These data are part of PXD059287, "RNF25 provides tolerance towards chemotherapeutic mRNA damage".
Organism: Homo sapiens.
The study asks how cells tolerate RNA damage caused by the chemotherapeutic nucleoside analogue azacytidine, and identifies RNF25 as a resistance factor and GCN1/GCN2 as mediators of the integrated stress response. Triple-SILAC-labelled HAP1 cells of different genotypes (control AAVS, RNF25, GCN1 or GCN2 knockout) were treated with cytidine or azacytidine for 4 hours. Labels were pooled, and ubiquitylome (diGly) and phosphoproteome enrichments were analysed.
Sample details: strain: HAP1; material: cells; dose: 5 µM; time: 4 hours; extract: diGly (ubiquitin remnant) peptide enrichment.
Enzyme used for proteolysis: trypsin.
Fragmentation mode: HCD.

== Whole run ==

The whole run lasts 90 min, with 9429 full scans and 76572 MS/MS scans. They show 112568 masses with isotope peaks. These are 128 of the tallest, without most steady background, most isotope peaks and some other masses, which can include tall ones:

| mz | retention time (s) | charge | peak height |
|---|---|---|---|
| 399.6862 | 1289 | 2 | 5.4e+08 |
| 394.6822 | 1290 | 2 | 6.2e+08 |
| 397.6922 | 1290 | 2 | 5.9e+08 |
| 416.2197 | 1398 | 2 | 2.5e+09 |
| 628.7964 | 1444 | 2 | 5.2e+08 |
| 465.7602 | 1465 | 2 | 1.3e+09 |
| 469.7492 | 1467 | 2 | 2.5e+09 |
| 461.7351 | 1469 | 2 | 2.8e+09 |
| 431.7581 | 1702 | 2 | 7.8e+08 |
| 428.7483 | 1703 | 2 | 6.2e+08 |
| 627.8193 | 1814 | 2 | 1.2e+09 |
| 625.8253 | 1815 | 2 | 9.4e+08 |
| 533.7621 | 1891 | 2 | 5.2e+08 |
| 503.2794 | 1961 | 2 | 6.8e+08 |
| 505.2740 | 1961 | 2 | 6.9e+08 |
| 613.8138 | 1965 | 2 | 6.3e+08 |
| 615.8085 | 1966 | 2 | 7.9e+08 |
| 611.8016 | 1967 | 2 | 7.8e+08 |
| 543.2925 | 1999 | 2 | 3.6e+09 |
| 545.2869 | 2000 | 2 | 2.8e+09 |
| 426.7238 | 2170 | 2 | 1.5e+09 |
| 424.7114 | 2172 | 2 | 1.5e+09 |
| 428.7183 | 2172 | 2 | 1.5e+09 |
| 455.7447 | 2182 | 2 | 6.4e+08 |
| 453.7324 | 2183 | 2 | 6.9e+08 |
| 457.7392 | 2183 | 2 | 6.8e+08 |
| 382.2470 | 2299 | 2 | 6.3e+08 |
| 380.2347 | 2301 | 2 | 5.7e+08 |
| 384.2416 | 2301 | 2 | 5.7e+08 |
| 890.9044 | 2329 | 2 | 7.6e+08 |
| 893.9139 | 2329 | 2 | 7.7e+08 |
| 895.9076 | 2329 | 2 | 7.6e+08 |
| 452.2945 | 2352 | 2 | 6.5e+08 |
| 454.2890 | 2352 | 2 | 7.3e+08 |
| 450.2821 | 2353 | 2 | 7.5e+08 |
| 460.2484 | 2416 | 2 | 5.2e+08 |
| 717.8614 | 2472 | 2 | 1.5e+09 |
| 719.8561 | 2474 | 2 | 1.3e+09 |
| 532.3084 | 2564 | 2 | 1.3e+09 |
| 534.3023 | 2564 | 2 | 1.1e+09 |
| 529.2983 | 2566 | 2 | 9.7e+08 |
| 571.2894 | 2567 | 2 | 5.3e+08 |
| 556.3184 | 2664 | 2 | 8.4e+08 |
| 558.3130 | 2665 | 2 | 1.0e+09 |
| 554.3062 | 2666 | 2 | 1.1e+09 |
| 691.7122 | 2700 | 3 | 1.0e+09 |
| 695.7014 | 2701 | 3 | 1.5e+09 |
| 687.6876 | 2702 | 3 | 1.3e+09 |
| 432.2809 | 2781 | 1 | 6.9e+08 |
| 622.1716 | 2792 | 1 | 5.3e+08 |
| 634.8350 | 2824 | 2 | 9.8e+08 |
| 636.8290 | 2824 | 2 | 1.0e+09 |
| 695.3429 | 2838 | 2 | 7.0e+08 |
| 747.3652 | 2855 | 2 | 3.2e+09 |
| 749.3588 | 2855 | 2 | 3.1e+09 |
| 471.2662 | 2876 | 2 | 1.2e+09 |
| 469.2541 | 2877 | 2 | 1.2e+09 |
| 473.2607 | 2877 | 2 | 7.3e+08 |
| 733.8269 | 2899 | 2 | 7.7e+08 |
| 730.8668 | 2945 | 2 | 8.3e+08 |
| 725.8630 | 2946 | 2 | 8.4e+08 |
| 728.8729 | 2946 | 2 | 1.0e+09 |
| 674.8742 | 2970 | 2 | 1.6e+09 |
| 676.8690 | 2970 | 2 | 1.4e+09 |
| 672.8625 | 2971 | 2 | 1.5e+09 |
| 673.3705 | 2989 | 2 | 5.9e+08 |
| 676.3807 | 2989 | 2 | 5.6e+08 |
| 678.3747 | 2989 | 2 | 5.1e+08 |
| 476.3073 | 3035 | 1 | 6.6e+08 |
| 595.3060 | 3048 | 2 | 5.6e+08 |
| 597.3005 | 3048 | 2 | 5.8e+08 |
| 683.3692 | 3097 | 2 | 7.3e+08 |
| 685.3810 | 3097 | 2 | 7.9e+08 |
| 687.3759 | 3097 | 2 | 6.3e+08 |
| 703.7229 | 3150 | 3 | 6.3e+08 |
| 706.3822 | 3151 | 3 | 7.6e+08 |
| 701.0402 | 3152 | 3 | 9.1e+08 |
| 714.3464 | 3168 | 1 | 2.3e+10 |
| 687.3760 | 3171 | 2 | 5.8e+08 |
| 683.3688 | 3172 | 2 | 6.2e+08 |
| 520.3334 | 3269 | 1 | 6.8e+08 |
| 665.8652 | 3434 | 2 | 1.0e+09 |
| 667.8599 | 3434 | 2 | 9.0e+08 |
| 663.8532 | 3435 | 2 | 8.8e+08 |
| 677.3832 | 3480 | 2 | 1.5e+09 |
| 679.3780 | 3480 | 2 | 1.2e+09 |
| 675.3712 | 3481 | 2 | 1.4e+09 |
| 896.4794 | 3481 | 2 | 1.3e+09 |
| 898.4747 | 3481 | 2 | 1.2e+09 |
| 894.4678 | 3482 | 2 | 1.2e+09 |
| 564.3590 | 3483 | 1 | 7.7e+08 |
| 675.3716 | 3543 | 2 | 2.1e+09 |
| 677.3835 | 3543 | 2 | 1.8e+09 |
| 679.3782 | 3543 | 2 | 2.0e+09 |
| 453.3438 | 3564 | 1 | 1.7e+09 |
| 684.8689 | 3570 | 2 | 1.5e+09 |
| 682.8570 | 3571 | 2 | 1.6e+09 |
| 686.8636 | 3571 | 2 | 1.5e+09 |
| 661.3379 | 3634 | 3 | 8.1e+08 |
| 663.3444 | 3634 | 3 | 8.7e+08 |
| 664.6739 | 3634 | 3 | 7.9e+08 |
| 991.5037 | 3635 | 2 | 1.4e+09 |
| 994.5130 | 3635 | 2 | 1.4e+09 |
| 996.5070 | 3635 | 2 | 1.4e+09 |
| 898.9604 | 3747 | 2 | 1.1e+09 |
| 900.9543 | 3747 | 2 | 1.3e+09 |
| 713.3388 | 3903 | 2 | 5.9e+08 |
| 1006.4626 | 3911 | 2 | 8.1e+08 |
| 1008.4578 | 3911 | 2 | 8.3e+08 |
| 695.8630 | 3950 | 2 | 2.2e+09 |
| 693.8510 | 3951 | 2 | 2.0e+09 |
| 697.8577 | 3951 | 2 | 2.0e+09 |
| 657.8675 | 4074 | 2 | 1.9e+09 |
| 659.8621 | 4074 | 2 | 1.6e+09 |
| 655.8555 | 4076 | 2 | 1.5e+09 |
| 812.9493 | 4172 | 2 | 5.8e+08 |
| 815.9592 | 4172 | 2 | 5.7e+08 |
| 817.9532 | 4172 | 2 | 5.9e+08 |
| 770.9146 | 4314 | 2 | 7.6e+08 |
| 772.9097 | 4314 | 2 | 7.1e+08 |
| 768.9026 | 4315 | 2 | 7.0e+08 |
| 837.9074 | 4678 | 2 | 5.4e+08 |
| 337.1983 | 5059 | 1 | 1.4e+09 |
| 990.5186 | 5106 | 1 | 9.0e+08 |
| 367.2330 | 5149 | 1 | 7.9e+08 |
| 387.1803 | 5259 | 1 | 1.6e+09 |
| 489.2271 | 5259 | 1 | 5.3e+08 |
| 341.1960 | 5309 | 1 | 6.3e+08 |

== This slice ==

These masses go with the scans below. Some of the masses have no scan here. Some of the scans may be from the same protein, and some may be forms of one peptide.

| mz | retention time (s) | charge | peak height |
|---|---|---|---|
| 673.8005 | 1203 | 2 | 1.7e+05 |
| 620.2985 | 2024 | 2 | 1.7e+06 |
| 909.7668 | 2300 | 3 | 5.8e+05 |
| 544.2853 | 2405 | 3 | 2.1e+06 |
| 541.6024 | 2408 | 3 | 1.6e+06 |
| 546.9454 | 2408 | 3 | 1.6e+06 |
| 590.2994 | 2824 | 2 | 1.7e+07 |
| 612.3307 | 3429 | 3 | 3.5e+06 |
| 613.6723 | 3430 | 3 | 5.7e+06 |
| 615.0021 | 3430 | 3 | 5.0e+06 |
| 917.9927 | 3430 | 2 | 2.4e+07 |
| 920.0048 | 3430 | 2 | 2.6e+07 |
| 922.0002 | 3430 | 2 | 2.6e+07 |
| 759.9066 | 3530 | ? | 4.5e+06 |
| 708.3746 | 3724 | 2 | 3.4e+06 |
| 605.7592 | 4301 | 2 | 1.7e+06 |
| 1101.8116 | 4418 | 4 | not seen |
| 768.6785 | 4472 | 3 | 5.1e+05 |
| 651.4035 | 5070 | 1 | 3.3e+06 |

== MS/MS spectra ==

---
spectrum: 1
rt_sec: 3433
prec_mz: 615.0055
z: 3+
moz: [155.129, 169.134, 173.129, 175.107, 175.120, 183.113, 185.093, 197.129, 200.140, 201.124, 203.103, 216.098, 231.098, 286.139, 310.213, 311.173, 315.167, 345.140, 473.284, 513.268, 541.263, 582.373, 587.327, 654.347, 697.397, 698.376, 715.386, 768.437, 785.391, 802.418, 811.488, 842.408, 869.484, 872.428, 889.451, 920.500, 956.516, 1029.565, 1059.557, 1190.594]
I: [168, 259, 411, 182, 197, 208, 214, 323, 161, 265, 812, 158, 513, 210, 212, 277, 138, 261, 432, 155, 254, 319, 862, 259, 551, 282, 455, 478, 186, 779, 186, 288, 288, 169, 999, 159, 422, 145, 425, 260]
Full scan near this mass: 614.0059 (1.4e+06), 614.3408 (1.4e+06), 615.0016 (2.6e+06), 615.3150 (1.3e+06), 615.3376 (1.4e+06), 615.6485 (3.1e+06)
Top hit: TTTVNIGSISTADGSALVK(+8.01) (prob. 0.90)
From: Exosome complex component RRP43 (EXOSC8, Q96B26)
Annotation: 155.13 [y1]; 175.11 [a2]; 185.09 [b2-H2O]; 203.10 [b2]; 216.10 [int(GSA)]; 286.14 [b3-H2O]; 315.17 [int(TVN)]; 345.14 [int(TADG)]; 582.37 [y6]; 697.40 [y7]; 768.44 [y8]; 869.48 [y9]; 956.52 [y10]

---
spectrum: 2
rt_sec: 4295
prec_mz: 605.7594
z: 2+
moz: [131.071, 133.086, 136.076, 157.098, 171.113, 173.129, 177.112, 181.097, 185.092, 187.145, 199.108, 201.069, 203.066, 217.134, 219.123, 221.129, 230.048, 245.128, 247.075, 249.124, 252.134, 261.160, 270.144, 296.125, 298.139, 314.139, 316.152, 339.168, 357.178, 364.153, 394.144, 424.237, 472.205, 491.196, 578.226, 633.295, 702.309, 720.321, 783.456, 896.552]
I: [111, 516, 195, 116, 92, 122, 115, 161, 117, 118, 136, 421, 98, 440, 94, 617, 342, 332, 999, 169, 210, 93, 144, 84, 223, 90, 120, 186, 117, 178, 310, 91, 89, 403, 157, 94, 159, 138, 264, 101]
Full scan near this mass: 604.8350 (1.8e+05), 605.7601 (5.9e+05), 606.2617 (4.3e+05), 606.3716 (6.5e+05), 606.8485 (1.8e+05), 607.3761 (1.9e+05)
Top hit: TFDPTASPFC[+125.0477] (prob. 0.90)
From: Zinc finger CCCH domain-containing protein 6 (ZC3H6, P61129)
Annotation: 221.13 [a2]; 247.08 [y1]; 249.12 [b2]; 252.13 [int(PTA-H2O)]; 270.14 [int(PTA)]; 357.18 [int(PTAS)]; 364.15 [b3]; 394.14 [y2]; 491.20 [y3]; 578.23 [y4]; 633.30 [b6]; 702.31 [b7-H2O]; 720.32 [b7]

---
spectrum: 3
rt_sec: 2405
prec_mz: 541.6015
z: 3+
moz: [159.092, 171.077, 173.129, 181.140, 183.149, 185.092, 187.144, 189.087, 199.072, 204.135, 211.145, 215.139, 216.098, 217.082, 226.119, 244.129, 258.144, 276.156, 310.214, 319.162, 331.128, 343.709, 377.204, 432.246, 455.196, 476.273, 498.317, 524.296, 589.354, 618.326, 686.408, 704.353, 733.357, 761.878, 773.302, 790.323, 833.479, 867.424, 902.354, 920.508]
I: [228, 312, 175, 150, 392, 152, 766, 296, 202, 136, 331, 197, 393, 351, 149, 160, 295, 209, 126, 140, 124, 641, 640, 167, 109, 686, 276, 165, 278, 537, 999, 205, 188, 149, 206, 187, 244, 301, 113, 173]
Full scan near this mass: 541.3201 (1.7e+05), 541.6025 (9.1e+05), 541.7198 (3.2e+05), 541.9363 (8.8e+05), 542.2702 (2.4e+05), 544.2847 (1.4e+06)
Top hit: TNDEDKSFPIVTEK (prob. 0.99)
From: N-acetyltransferase ESCO2 (ESCO2, Q56NI9)
Annotation: 183.15 [int(PI-CO)]; 199.07 [b2-NH3]; 211.15 [int(PI)]; 216.10 [b2]; 244.13 [int(DK)]; 258.14 [y2-H2O]; 276.16 [y2]; 310.21 [int(PIV)]; 331.13 [b3]; 343.71 [y6²⁺]; 377.20 [y3]; 476.27 [y4]; 589.35 [y5]; 686.41 [y6]; 704.35 [y12²⁺]; 773.30 [b7-NH3]; 790.32 [b7]; 833.48 [y7]; 920.51 [y8]

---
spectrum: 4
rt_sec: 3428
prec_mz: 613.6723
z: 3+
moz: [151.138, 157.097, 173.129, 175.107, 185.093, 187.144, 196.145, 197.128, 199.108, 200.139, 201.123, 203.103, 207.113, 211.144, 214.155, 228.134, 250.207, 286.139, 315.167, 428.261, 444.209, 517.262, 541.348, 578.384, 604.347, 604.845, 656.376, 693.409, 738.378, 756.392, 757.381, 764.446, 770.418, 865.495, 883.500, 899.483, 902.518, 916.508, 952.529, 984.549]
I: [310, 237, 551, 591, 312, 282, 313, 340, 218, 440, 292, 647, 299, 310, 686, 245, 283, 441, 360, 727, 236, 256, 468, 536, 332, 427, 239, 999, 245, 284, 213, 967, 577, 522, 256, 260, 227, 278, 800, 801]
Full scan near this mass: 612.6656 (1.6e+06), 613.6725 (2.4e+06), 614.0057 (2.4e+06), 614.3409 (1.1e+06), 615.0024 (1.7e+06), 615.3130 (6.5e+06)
Compared with scan 1, this peptide measures about 4.00 Da lighter. Shared peaks include that scan's b2. Moved by the same mass: scan 1's y6 to 578.38, y7 to 693.41, y8 to 764.45, y9 to 865.50, y10 to 952.53.
Top hit: TTTVNIGSISTADGSALVK(+4.03) (prob. 0.99)
From: Exosome complex component RRP43 (EXOSC8, Q96B26)
Annotation: 151.14 [y1]; 173.13 [int(TV-CO)]; 175.11 [a2]; 185.09 [b2-H2O]; 200.14 [int(NI-CO)]; 201.12 [int(TV)]; 203.10 [b2]; 228.13 [int(NI)]; 250.21 [y2]; 286.14 [b3-H2O]; 315.17 [int(TVN)]; 517.26 [b5]; 578.38 [y6]; 693.41 [y7]; 756.39 [b8-H2O]; 757.38 [b8-NH3]; 764.45 [y8]; 865.50 [y9]; 952.53 [y10]

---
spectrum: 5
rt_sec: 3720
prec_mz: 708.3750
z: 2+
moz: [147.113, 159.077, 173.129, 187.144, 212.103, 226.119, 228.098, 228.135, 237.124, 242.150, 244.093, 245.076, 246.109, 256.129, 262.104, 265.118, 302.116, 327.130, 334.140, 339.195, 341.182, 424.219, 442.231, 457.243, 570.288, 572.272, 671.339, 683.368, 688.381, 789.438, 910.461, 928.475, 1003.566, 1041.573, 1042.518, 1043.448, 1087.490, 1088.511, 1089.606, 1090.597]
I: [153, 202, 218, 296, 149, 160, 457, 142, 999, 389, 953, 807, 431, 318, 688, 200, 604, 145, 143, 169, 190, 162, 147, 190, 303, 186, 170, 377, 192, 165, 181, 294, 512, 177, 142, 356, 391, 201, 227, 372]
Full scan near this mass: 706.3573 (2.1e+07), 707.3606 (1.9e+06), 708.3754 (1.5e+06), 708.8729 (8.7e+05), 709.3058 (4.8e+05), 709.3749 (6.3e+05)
Top hit: TGSLPASSVQLLQD (prob. 0.90)
From: Arf-GAP with SH3 domain, ANK repeat and PH domain-containing protein 3 (ASAP3, Q8TDY4)
Annotation: 159.08 [b2]; 228.10 [b3-H2O]; 244.09 [y2-H2O]; 245.08 [y2-NH3]; 246.11 [b3]; 256.13 [int(PAS)]; 262.10 [y2]; 341.18 [b4-H2O]; 442.23 [int(PASSV)]; 570.29 [int(PASSVQ)]; 910.46 [b10-H2O]; 928.48 [b10]

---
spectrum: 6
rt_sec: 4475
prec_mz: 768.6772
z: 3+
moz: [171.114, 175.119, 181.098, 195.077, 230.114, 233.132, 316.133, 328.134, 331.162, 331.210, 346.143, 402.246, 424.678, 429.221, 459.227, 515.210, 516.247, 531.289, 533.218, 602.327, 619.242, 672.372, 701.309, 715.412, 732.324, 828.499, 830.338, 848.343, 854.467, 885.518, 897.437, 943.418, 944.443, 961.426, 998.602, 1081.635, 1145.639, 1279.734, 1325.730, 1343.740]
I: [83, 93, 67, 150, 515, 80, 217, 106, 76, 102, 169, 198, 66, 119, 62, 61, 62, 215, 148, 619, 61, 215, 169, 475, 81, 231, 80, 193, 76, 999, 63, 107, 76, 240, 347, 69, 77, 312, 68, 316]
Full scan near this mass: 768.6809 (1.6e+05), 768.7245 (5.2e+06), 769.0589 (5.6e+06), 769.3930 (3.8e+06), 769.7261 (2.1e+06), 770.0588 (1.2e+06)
Top hit: no peptide assigned
Part of the spectrum fits: TQTSDPAM(+15.99)LPTM(+15.99)IGLLAEAGVR/3 at m/z 768.72, with 175.12 [y1]; 230.11 [b2]; 331.16 [b3]; 331.21 [y3]; 402.25 [y4]; 531.29 [y5]; 533.22 [b5]; 602.33 [y6]; 701.31 [b7]; 715.41 [y7]; 828.50 [y8]; 848.34 [b8]; 885.52 [y9]; 961.43 [b9]; 998.60 [y10]; 1145.64 [y11]; 1343.74 [y13]

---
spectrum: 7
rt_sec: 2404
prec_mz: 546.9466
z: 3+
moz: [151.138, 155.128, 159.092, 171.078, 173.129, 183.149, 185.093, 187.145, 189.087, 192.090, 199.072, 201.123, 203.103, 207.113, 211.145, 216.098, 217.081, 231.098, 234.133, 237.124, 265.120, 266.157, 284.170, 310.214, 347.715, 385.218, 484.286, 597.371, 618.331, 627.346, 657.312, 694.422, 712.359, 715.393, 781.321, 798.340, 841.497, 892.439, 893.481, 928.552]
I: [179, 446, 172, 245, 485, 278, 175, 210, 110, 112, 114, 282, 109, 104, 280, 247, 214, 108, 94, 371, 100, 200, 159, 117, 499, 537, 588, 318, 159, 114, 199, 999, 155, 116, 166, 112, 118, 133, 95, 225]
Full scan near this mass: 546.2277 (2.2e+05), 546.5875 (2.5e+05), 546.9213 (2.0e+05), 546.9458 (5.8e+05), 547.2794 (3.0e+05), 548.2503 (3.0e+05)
Top hit: TNDEDK(+8.01)SFPIVTEK(+8.01) (prob. 0.99)
From: N-acetyltransferase ESCO2 (ESCO2, Q56NI9)
Annotation: 155.13 [y1]; 173.13 [int(VT-CO)]; 183.15 [int(PI-CO)]; 199.07 [b2-NH3]; 201.12 [int(VT)]; 203.10 [int(TE-CO)]; 211.15 [int(PI)]; 216.10 [b2]; 231.10 [int(TE)]; 234.13 [y4-NH3²⁺]; 266.16 [y2-H2O]; 284.17 [y2]; 310.21 [int(PIV)]; 347.72 [y6²⁺]; 385.22 [y3]; 484.29 [y4]; 597.37 [y5]; 694.42 [y6]; 798.34 [b7]; 841.50 [y7]

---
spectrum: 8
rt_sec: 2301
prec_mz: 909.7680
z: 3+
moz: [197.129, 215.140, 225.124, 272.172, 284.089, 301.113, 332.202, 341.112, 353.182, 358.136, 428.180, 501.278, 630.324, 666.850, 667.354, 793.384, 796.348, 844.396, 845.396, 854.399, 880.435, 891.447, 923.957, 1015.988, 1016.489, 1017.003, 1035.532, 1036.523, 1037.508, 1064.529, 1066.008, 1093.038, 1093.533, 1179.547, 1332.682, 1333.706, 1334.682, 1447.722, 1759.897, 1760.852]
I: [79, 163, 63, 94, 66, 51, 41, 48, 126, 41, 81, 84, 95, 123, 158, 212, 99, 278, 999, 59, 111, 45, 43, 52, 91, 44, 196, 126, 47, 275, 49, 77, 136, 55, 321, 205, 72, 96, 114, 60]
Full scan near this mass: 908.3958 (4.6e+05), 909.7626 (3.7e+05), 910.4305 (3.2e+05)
Top hit: ELQGDGPPSSPTNDPTVK(+114.04)YETQPR (prob. 0.99)
From: Chromodomain-helicase-DNA-binding protein 3 (CHD3, Q12873)
Annotation: 215.14 [a2]; 225.12 [b2-H2O]; 272.17 [y2]; 301.11 [int(QGD)]; 353.18 [b3-H2O]; 358.14 [int(QGDG)]; 428.18 [int(PTND)]; 501.28 [y4]; 630.32 [y5]; 666.85 [y10²⁺]; 667.35 [y10²⁺+i]; 793.38 [y6]; 880.44 [y14²⁺]; 923.96 [y15²⁺]; 1015.99 [y17²⁺]; 1016.49 [y17²⁺+i]; 1035.53 [y7]; 1064.53 [y18²⁺]; 1093.04 [y19²⁺]; 1093.53 [y19²⁺+i]; 1332.68 [y10]; 1447.72 [y11]

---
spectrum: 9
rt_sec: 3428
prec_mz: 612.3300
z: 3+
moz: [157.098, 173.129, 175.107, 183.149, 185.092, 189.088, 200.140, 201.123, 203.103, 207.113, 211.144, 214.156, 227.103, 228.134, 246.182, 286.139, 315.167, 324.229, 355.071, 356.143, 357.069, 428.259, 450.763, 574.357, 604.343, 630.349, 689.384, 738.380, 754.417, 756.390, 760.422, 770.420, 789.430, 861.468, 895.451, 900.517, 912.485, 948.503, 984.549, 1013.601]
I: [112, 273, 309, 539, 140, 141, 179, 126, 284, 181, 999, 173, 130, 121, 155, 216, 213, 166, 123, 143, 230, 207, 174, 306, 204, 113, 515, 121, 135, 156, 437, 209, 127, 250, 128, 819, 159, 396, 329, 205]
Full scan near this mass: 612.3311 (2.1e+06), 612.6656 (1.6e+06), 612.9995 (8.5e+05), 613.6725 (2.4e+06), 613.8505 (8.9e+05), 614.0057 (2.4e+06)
Against scan 4, the neutral mass is about 4.03 Da lighter. Shared peaks include that scan's b2. Moved by the same mass: that scan's y2 to 246.18, y6 to 574.36, y7 to 689.38, y8 to 760.42, y9 to 861.47.
Top hit: TTTVNIGSISTADGSALVK (prob. 0.90)
From: Exosome complex component RRP43 (EXOSC8, Q96B26)
Annotation: 175.11 [a2]; 185.09 [b2-H2O]; 203.10 [b2]; 246.18 [y2]; 286.14 [b3-H2O]; 315.17 [int(TVN)]; 574.36 [y6]; 630.35 [b6]; 689.38 [y7]; 756.39 [b8-H2O]; 760.42 [y8]; 861.47 [y9]; 948.50 [y10]

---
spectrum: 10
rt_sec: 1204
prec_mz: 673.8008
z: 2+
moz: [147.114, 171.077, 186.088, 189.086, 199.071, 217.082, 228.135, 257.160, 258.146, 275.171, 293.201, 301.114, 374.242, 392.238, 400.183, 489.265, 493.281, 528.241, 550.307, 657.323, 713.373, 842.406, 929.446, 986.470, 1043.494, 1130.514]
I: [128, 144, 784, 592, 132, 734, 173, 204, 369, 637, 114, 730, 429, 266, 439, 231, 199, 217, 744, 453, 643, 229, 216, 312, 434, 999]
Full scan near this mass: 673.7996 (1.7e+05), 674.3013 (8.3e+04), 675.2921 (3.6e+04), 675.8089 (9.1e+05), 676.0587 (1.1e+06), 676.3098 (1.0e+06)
Top hit: SESGGSEYGTGPGR(+6.02) (prob. 0.99)
From: Chromodomain-helicase-DNA-binding protein 3 (CHD3, Q12873)
Annotation: 189.09 [a2]; 199.07 [b2-H2O]; 217.08 [b2]; 392.24 [y4]; 493.28 [y5]; 550.31 [y6]; 713.37 [y7]; 842.41 [y8]; 929.45 [y9]; 986.47 [y10]; 1043.49 [y11]; 1130.51 [y12]

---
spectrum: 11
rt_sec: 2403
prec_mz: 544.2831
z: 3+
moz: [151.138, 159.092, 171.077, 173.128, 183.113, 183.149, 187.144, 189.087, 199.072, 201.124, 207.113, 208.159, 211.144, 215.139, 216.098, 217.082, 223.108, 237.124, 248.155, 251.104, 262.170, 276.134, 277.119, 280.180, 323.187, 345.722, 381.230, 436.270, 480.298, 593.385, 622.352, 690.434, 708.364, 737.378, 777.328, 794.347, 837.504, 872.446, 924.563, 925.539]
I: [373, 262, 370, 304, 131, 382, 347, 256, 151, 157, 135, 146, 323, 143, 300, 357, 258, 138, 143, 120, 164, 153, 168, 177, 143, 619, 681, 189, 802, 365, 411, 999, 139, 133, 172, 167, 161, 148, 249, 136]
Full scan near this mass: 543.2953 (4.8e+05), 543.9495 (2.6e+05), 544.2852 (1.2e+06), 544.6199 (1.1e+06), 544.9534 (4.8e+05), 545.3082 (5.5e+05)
Top hit: TNDEDK(+4.03)SFPIVTEK(+4.03) (prob. 0.99)
From: N-acetyltransferase ESCO2 (ESCO2, Q56NI9)
Annotation: 151.14 [y1]; 173.13 [int(VT-CO)]; 183.11 [int(VT-H2O)]; 183.15 [int(PI-CO)]; 199.07 [b2-NH3]; 201.12 [int(VT)]; 211.14 [int(PI)]; 216.10 [b2]; 248.16 [int(DK(+4.03))]; 262.17 [y2-H2O]; 280.18 [y2]; 345.72 [y6²⁺]; 381.23 [y3]; 480.30 [y4]; 593.39 [y5]; 690.43 [y6]; 777.33 [b7-NH3]; 794.35 [b7]; 837.50 [y7]

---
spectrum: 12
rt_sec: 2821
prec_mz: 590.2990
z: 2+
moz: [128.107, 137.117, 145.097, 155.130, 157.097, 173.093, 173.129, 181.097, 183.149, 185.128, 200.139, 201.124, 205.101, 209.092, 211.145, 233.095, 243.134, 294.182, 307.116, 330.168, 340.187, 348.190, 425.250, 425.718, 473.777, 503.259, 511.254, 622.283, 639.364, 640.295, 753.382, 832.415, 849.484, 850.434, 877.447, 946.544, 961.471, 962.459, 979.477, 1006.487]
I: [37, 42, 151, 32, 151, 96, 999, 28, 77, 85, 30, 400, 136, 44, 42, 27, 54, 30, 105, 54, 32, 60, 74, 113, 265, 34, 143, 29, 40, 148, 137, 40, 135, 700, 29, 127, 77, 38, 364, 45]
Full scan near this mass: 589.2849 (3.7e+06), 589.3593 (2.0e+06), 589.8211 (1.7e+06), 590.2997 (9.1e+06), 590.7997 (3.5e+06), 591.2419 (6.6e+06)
Top hit: TVEPLEYYR(+10.01) (prob. 0.99)
From: Exosome complex component RRP43 (EXOSC8, Q96B26)
Annotation: 173.13 [a2]; 183.15 [int(PL-CO)]; 185.13 [y1]; 201.12 [b2]; 211.15 [int(PL)]; 243.13 [int(LE)]; 330.17 [b3]; 340.19 [int(EPL)]; 348.19 [y2]; 425.72 [y6²⁺]; 511.25 [y3]; 622.28 [y4-H2O]; 640.30 [y4]; 753.38 [y5]; 832.42 [b7]; 850.43 [y6]; 961.47 [y7-H2O]; 962.46 [y7-NH3]; 979.48 [y7]

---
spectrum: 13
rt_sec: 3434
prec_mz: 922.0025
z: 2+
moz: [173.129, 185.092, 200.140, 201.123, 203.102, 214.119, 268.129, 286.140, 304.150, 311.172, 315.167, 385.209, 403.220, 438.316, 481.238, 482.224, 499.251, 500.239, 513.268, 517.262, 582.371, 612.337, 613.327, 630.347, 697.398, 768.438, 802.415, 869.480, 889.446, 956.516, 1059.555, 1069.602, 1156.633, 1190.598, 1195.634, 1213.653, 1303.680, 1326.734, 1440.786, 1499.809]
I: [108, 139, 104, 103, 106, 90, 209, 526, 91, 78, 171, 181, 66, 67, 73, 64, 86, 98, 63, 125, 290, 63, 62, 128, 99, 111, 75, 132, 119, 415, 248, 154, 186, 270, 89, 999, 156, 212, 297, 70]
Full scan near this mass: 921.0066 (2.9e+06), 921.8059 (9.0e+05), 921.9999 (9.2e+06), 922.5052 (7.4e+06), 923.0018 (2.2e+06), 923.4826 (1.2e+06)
The same neutral mass as scan 1, at another charge and at about the same time. The peaks in common include that scan's b2, y6, y7, y8, y9 and y10.
Top hit: TTTVNIGSISTADGSALVK(+8.01) (prob. 0.99)
From: Exosome complex component RRP43 (EXOSC8, Q96B26)
Annotation: 173.13 [int(TV-CO)]; 185.09 [b2-H2O]; 201.12 [int(TV)]; 203.10 [b2]; 214.12 [int(VN)]; 286.14 [b3-H2O]; 304.15 [b3]; 315.17 [int(TVN)]; 385.21 [b4-H2O]; 403.22 [b4]; 438.32 [y4]; 499.25 [b5-H2O]; 500.24 [b5-NH3]; 517.26 [b5]; 582.37 [y6]; 612.34 [b6-H2O]; 613.33 [b6-NH3]; 630.35 [b6]; 697.40 [y7]; 768.44 [y8]; 869.48 [y9]; 956.52 [y10]; 1069.60 [y11]; 1156.63 [y12]; 1195.63 [y13-H2O]; 1213.65 [y13]; 1326.73 [y14]; 1440.79 [y15]

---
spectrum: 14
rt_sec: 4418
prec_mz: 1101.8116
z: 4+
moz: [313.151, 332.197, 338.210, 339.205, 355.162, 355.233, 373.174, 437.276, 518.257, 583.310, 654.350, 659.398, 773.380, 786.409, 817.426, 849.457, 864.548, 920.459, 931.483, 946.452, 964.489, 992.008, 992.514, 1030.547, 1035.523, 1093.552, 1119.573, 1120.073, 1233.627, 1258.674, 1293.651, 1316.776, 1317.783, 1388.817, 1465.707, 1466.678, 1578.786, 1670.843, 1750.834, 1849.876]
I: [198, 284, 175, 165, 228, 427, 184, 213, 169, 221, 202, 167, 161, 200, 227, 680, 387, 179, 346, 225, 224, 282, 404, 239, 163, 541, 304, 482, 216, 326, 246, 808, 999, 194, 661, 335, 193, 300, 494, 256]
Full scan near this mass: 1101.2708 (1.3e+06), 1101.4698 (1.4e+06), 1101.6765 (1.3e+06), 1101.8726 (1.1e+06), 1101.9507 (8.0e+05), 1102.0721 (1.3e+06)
Top hit: IGSDPLAYEPKEDLPVITIDPASPQSPESVDLVNEELK(+114.04)GK (prob. 0.70); IGSDPLAYEPKEDLPVITIDPASPQSPESVDLVNEELKGK(+114.04) (prob. 0.15)
The site of the modification is ambiguous.
From: Sodium/hydrogen exchanger 1 (SLC9A1, P19634)
Annotation, taking the likeliest candidate: 313.15 [int(SPQ)]; 355.16 [b4-H2O]; 373.17 [b4]; 583.31 [b6]; 654.35 [b7]; 817.43 [y6]; 931.48 [y7]; 946.45 [b9]; 992.01 [y17²⁺]; 992.51 [y17²⁺+i]; 1030.55 [y8]; 1035.52 [y18²⁺]; 1119.57 [y20²⁺]; 1120.07 [y20²⁺+i]; 1233.63 [y22²⁺]; 1258.67 [y10]; 1670.84 [y14]

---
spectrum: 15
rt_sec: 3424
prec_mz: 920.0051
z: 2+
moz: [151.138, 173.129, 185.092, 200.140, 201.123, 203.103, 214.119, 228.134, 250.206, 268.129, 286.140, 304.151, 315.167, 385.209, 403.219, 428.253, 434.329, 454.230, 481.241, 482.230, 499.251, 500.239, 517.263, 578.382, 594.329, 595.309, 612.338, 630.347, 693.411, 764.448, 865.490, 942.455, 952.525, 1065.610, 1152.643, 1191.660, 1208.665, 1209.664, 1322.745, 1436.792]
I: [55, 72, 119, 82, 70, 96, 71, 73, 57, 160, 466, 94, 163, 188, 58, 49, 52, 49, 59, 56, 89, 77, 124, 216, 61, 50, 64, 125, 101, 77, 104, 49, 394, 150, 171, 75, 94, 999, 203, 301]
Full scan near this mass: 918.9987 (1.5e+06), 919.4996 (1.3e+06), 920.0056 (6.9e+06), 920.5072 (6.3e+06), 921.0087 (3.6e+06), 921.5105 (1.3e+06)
Same neutral mass as scan 4, at another charge and at about the same time. The peaks in common include scan 4's b5, y1, y2, y6, y7, y8, y9 and y10.
Top hit: TTTVNIGSISTADGSALVK(+4.03) (prob. 0.99)
From: Exosome complex component RRP43 (EXOSC8, Q96B26)
Annotation: 151.14 [y1]; 173.13 [int(TV-CO)]; 185.09 [b2-H2O]; 200.14 [int(NI-CO)]; 201.12 [int(TV)]; 203.10 [b2]; 214.12 [int(VN)]; 228.13 [int(NI)]; 250.21 [y2]; 286.14 [b3-H2O]; 304.15 [b3]; 315.17 [int(TVN)]; 385.21 [b4-H2O]; 403.22 [b4]; 428.25 [int(TVNI)]; 434.33 [y4]; 499.25 [b5-H2O]; 500.24 [b5-NH3]; 517.26 [b5]; 578.38 [y6]; 612.34 [b6-H2O]; 630.35 [b6]; 693.41 [y7]; 764.45 [y8]; 865.49 [y9]; 952.53 [y10]; 1065.61 [y11]; 1152.64 [y12]; 1191.66 [y13-H2O]; 1209.66 [y13]; 1322.75 [y14]; 1436.79 [y15]

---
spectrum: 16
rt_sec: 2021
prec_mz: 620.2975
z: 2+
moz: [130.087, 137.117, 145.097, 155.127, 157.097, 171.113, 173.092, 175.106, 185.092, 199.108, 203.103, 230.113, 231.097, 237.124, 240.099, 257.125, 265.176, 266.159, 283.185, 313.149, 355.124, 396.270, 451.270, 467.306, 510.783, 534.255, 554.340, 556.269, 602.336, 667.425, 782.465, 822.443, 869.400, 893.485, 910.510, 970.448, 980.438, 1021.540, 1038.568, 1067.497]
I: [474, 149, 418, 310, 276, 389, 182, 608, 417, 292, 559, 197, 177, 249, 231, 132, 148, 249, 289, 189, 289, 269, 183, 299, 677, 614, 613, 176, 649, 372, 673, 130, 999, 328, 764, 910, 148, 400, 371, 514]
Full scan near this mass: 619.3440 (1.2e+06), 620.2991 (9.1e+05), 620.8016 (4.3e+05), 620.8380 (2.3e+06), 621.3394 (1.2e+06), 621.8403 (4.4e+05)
Top hit: TAPTSSEDYLR (prob. 0.90)
From: Breast cancer type 2 susceptibility protein (BRCA2, P51587)
Annotation: 145.10 [a2]; 173.09 [b2]; 451.27 [y3]; 534.26 [y9²⁺]; 869.40 [y7]; 970.45 [y8]; 1067.50 [y9]

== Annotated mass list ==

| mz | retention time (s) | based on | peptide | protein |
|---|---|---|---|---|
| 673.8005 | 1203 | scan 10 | SESGGSEYGTGPGR(+6.02) | CHD3 |
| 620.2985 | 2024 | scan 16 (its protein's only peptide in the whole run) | TAPTSSEDYLR | BRCA2 (rests on one peptide) |
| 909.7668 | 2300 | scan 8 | ELQGDGPPSSPTNDPTVK(+114.04)YETQPR | CHD3 |
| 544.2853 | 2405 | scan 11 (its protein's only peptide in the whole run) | TNDEDK(+4.03)SFPIVTEK(+4.03) | ESCO2 (rests on one peptide) |
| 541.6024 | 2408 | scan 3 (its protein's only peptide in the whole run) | TNDEDKSFPIVTEK | ESCO2 (rests on one peptide) |
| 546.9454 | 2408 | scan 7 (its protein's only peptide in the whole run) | TNDEDK(+8.01)SFPIVTEK(+8.01) | ESCO2 (rests on one peptide) |
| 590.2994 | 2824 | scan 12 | TVEPLEYYR(+10.01) | EXOSC8 |
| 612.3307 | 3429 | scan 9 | TTTVNIGSISTADGSALVK | EXOSC8 |
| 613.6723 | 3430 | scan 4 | TTTVNIGSISTADGSALVK(+4.03) | EXOSC8 |
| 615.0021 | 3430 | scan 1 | TTTVNIGSISTADGSALVK(+8.01) | EXOSC8 |
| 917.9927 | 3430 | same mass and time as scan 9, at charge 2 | TTTVNIGSISTADGSALVK | EXOSC8 |
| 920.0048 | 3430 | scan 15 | TTTVNIGSISTADGSALVK(+4.03) | EXOSC8 |
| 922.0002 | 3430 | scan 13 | TTTVNIGSISTADGSALVK(+8.01) | EXOSC8 |
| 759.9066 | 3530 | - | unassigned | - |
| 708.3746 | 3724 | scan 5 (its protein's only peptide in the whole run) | TGSLPASSVQLLQD | ASAP3 (rests on one peptide) |
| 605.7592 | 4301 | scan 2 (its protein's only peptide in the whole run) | TFDPTASPFC[+125.0477] | ZC3H6 (rests on one peptide) |
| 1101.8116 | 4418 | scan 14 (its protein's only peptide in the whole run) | IGSDPLAYEPKEDLPVITIDPASPQSPESVDLVNEELK(+114.04)GK (site uncertain) | SLC9A1 (rests on one peptide) |
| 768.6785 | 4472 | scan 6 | unassigned | - |
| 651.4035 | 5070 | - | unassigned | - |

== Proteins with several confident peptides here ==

- Scans 1, 4, 9, 12, 13 and 15: 2 peptides of Exosome complex component RRP43 (EXOSC8, Q96B26). These scans cover residues 7-15 and 34-52 of its 276 residues.
- Scans 8 and 10: 2 peptides of Chromodomain-helicase-DNA-binding protein 3 (CHD3, Q12873). These scans cover residues 88-101 and 704-727 of its 2000 residues.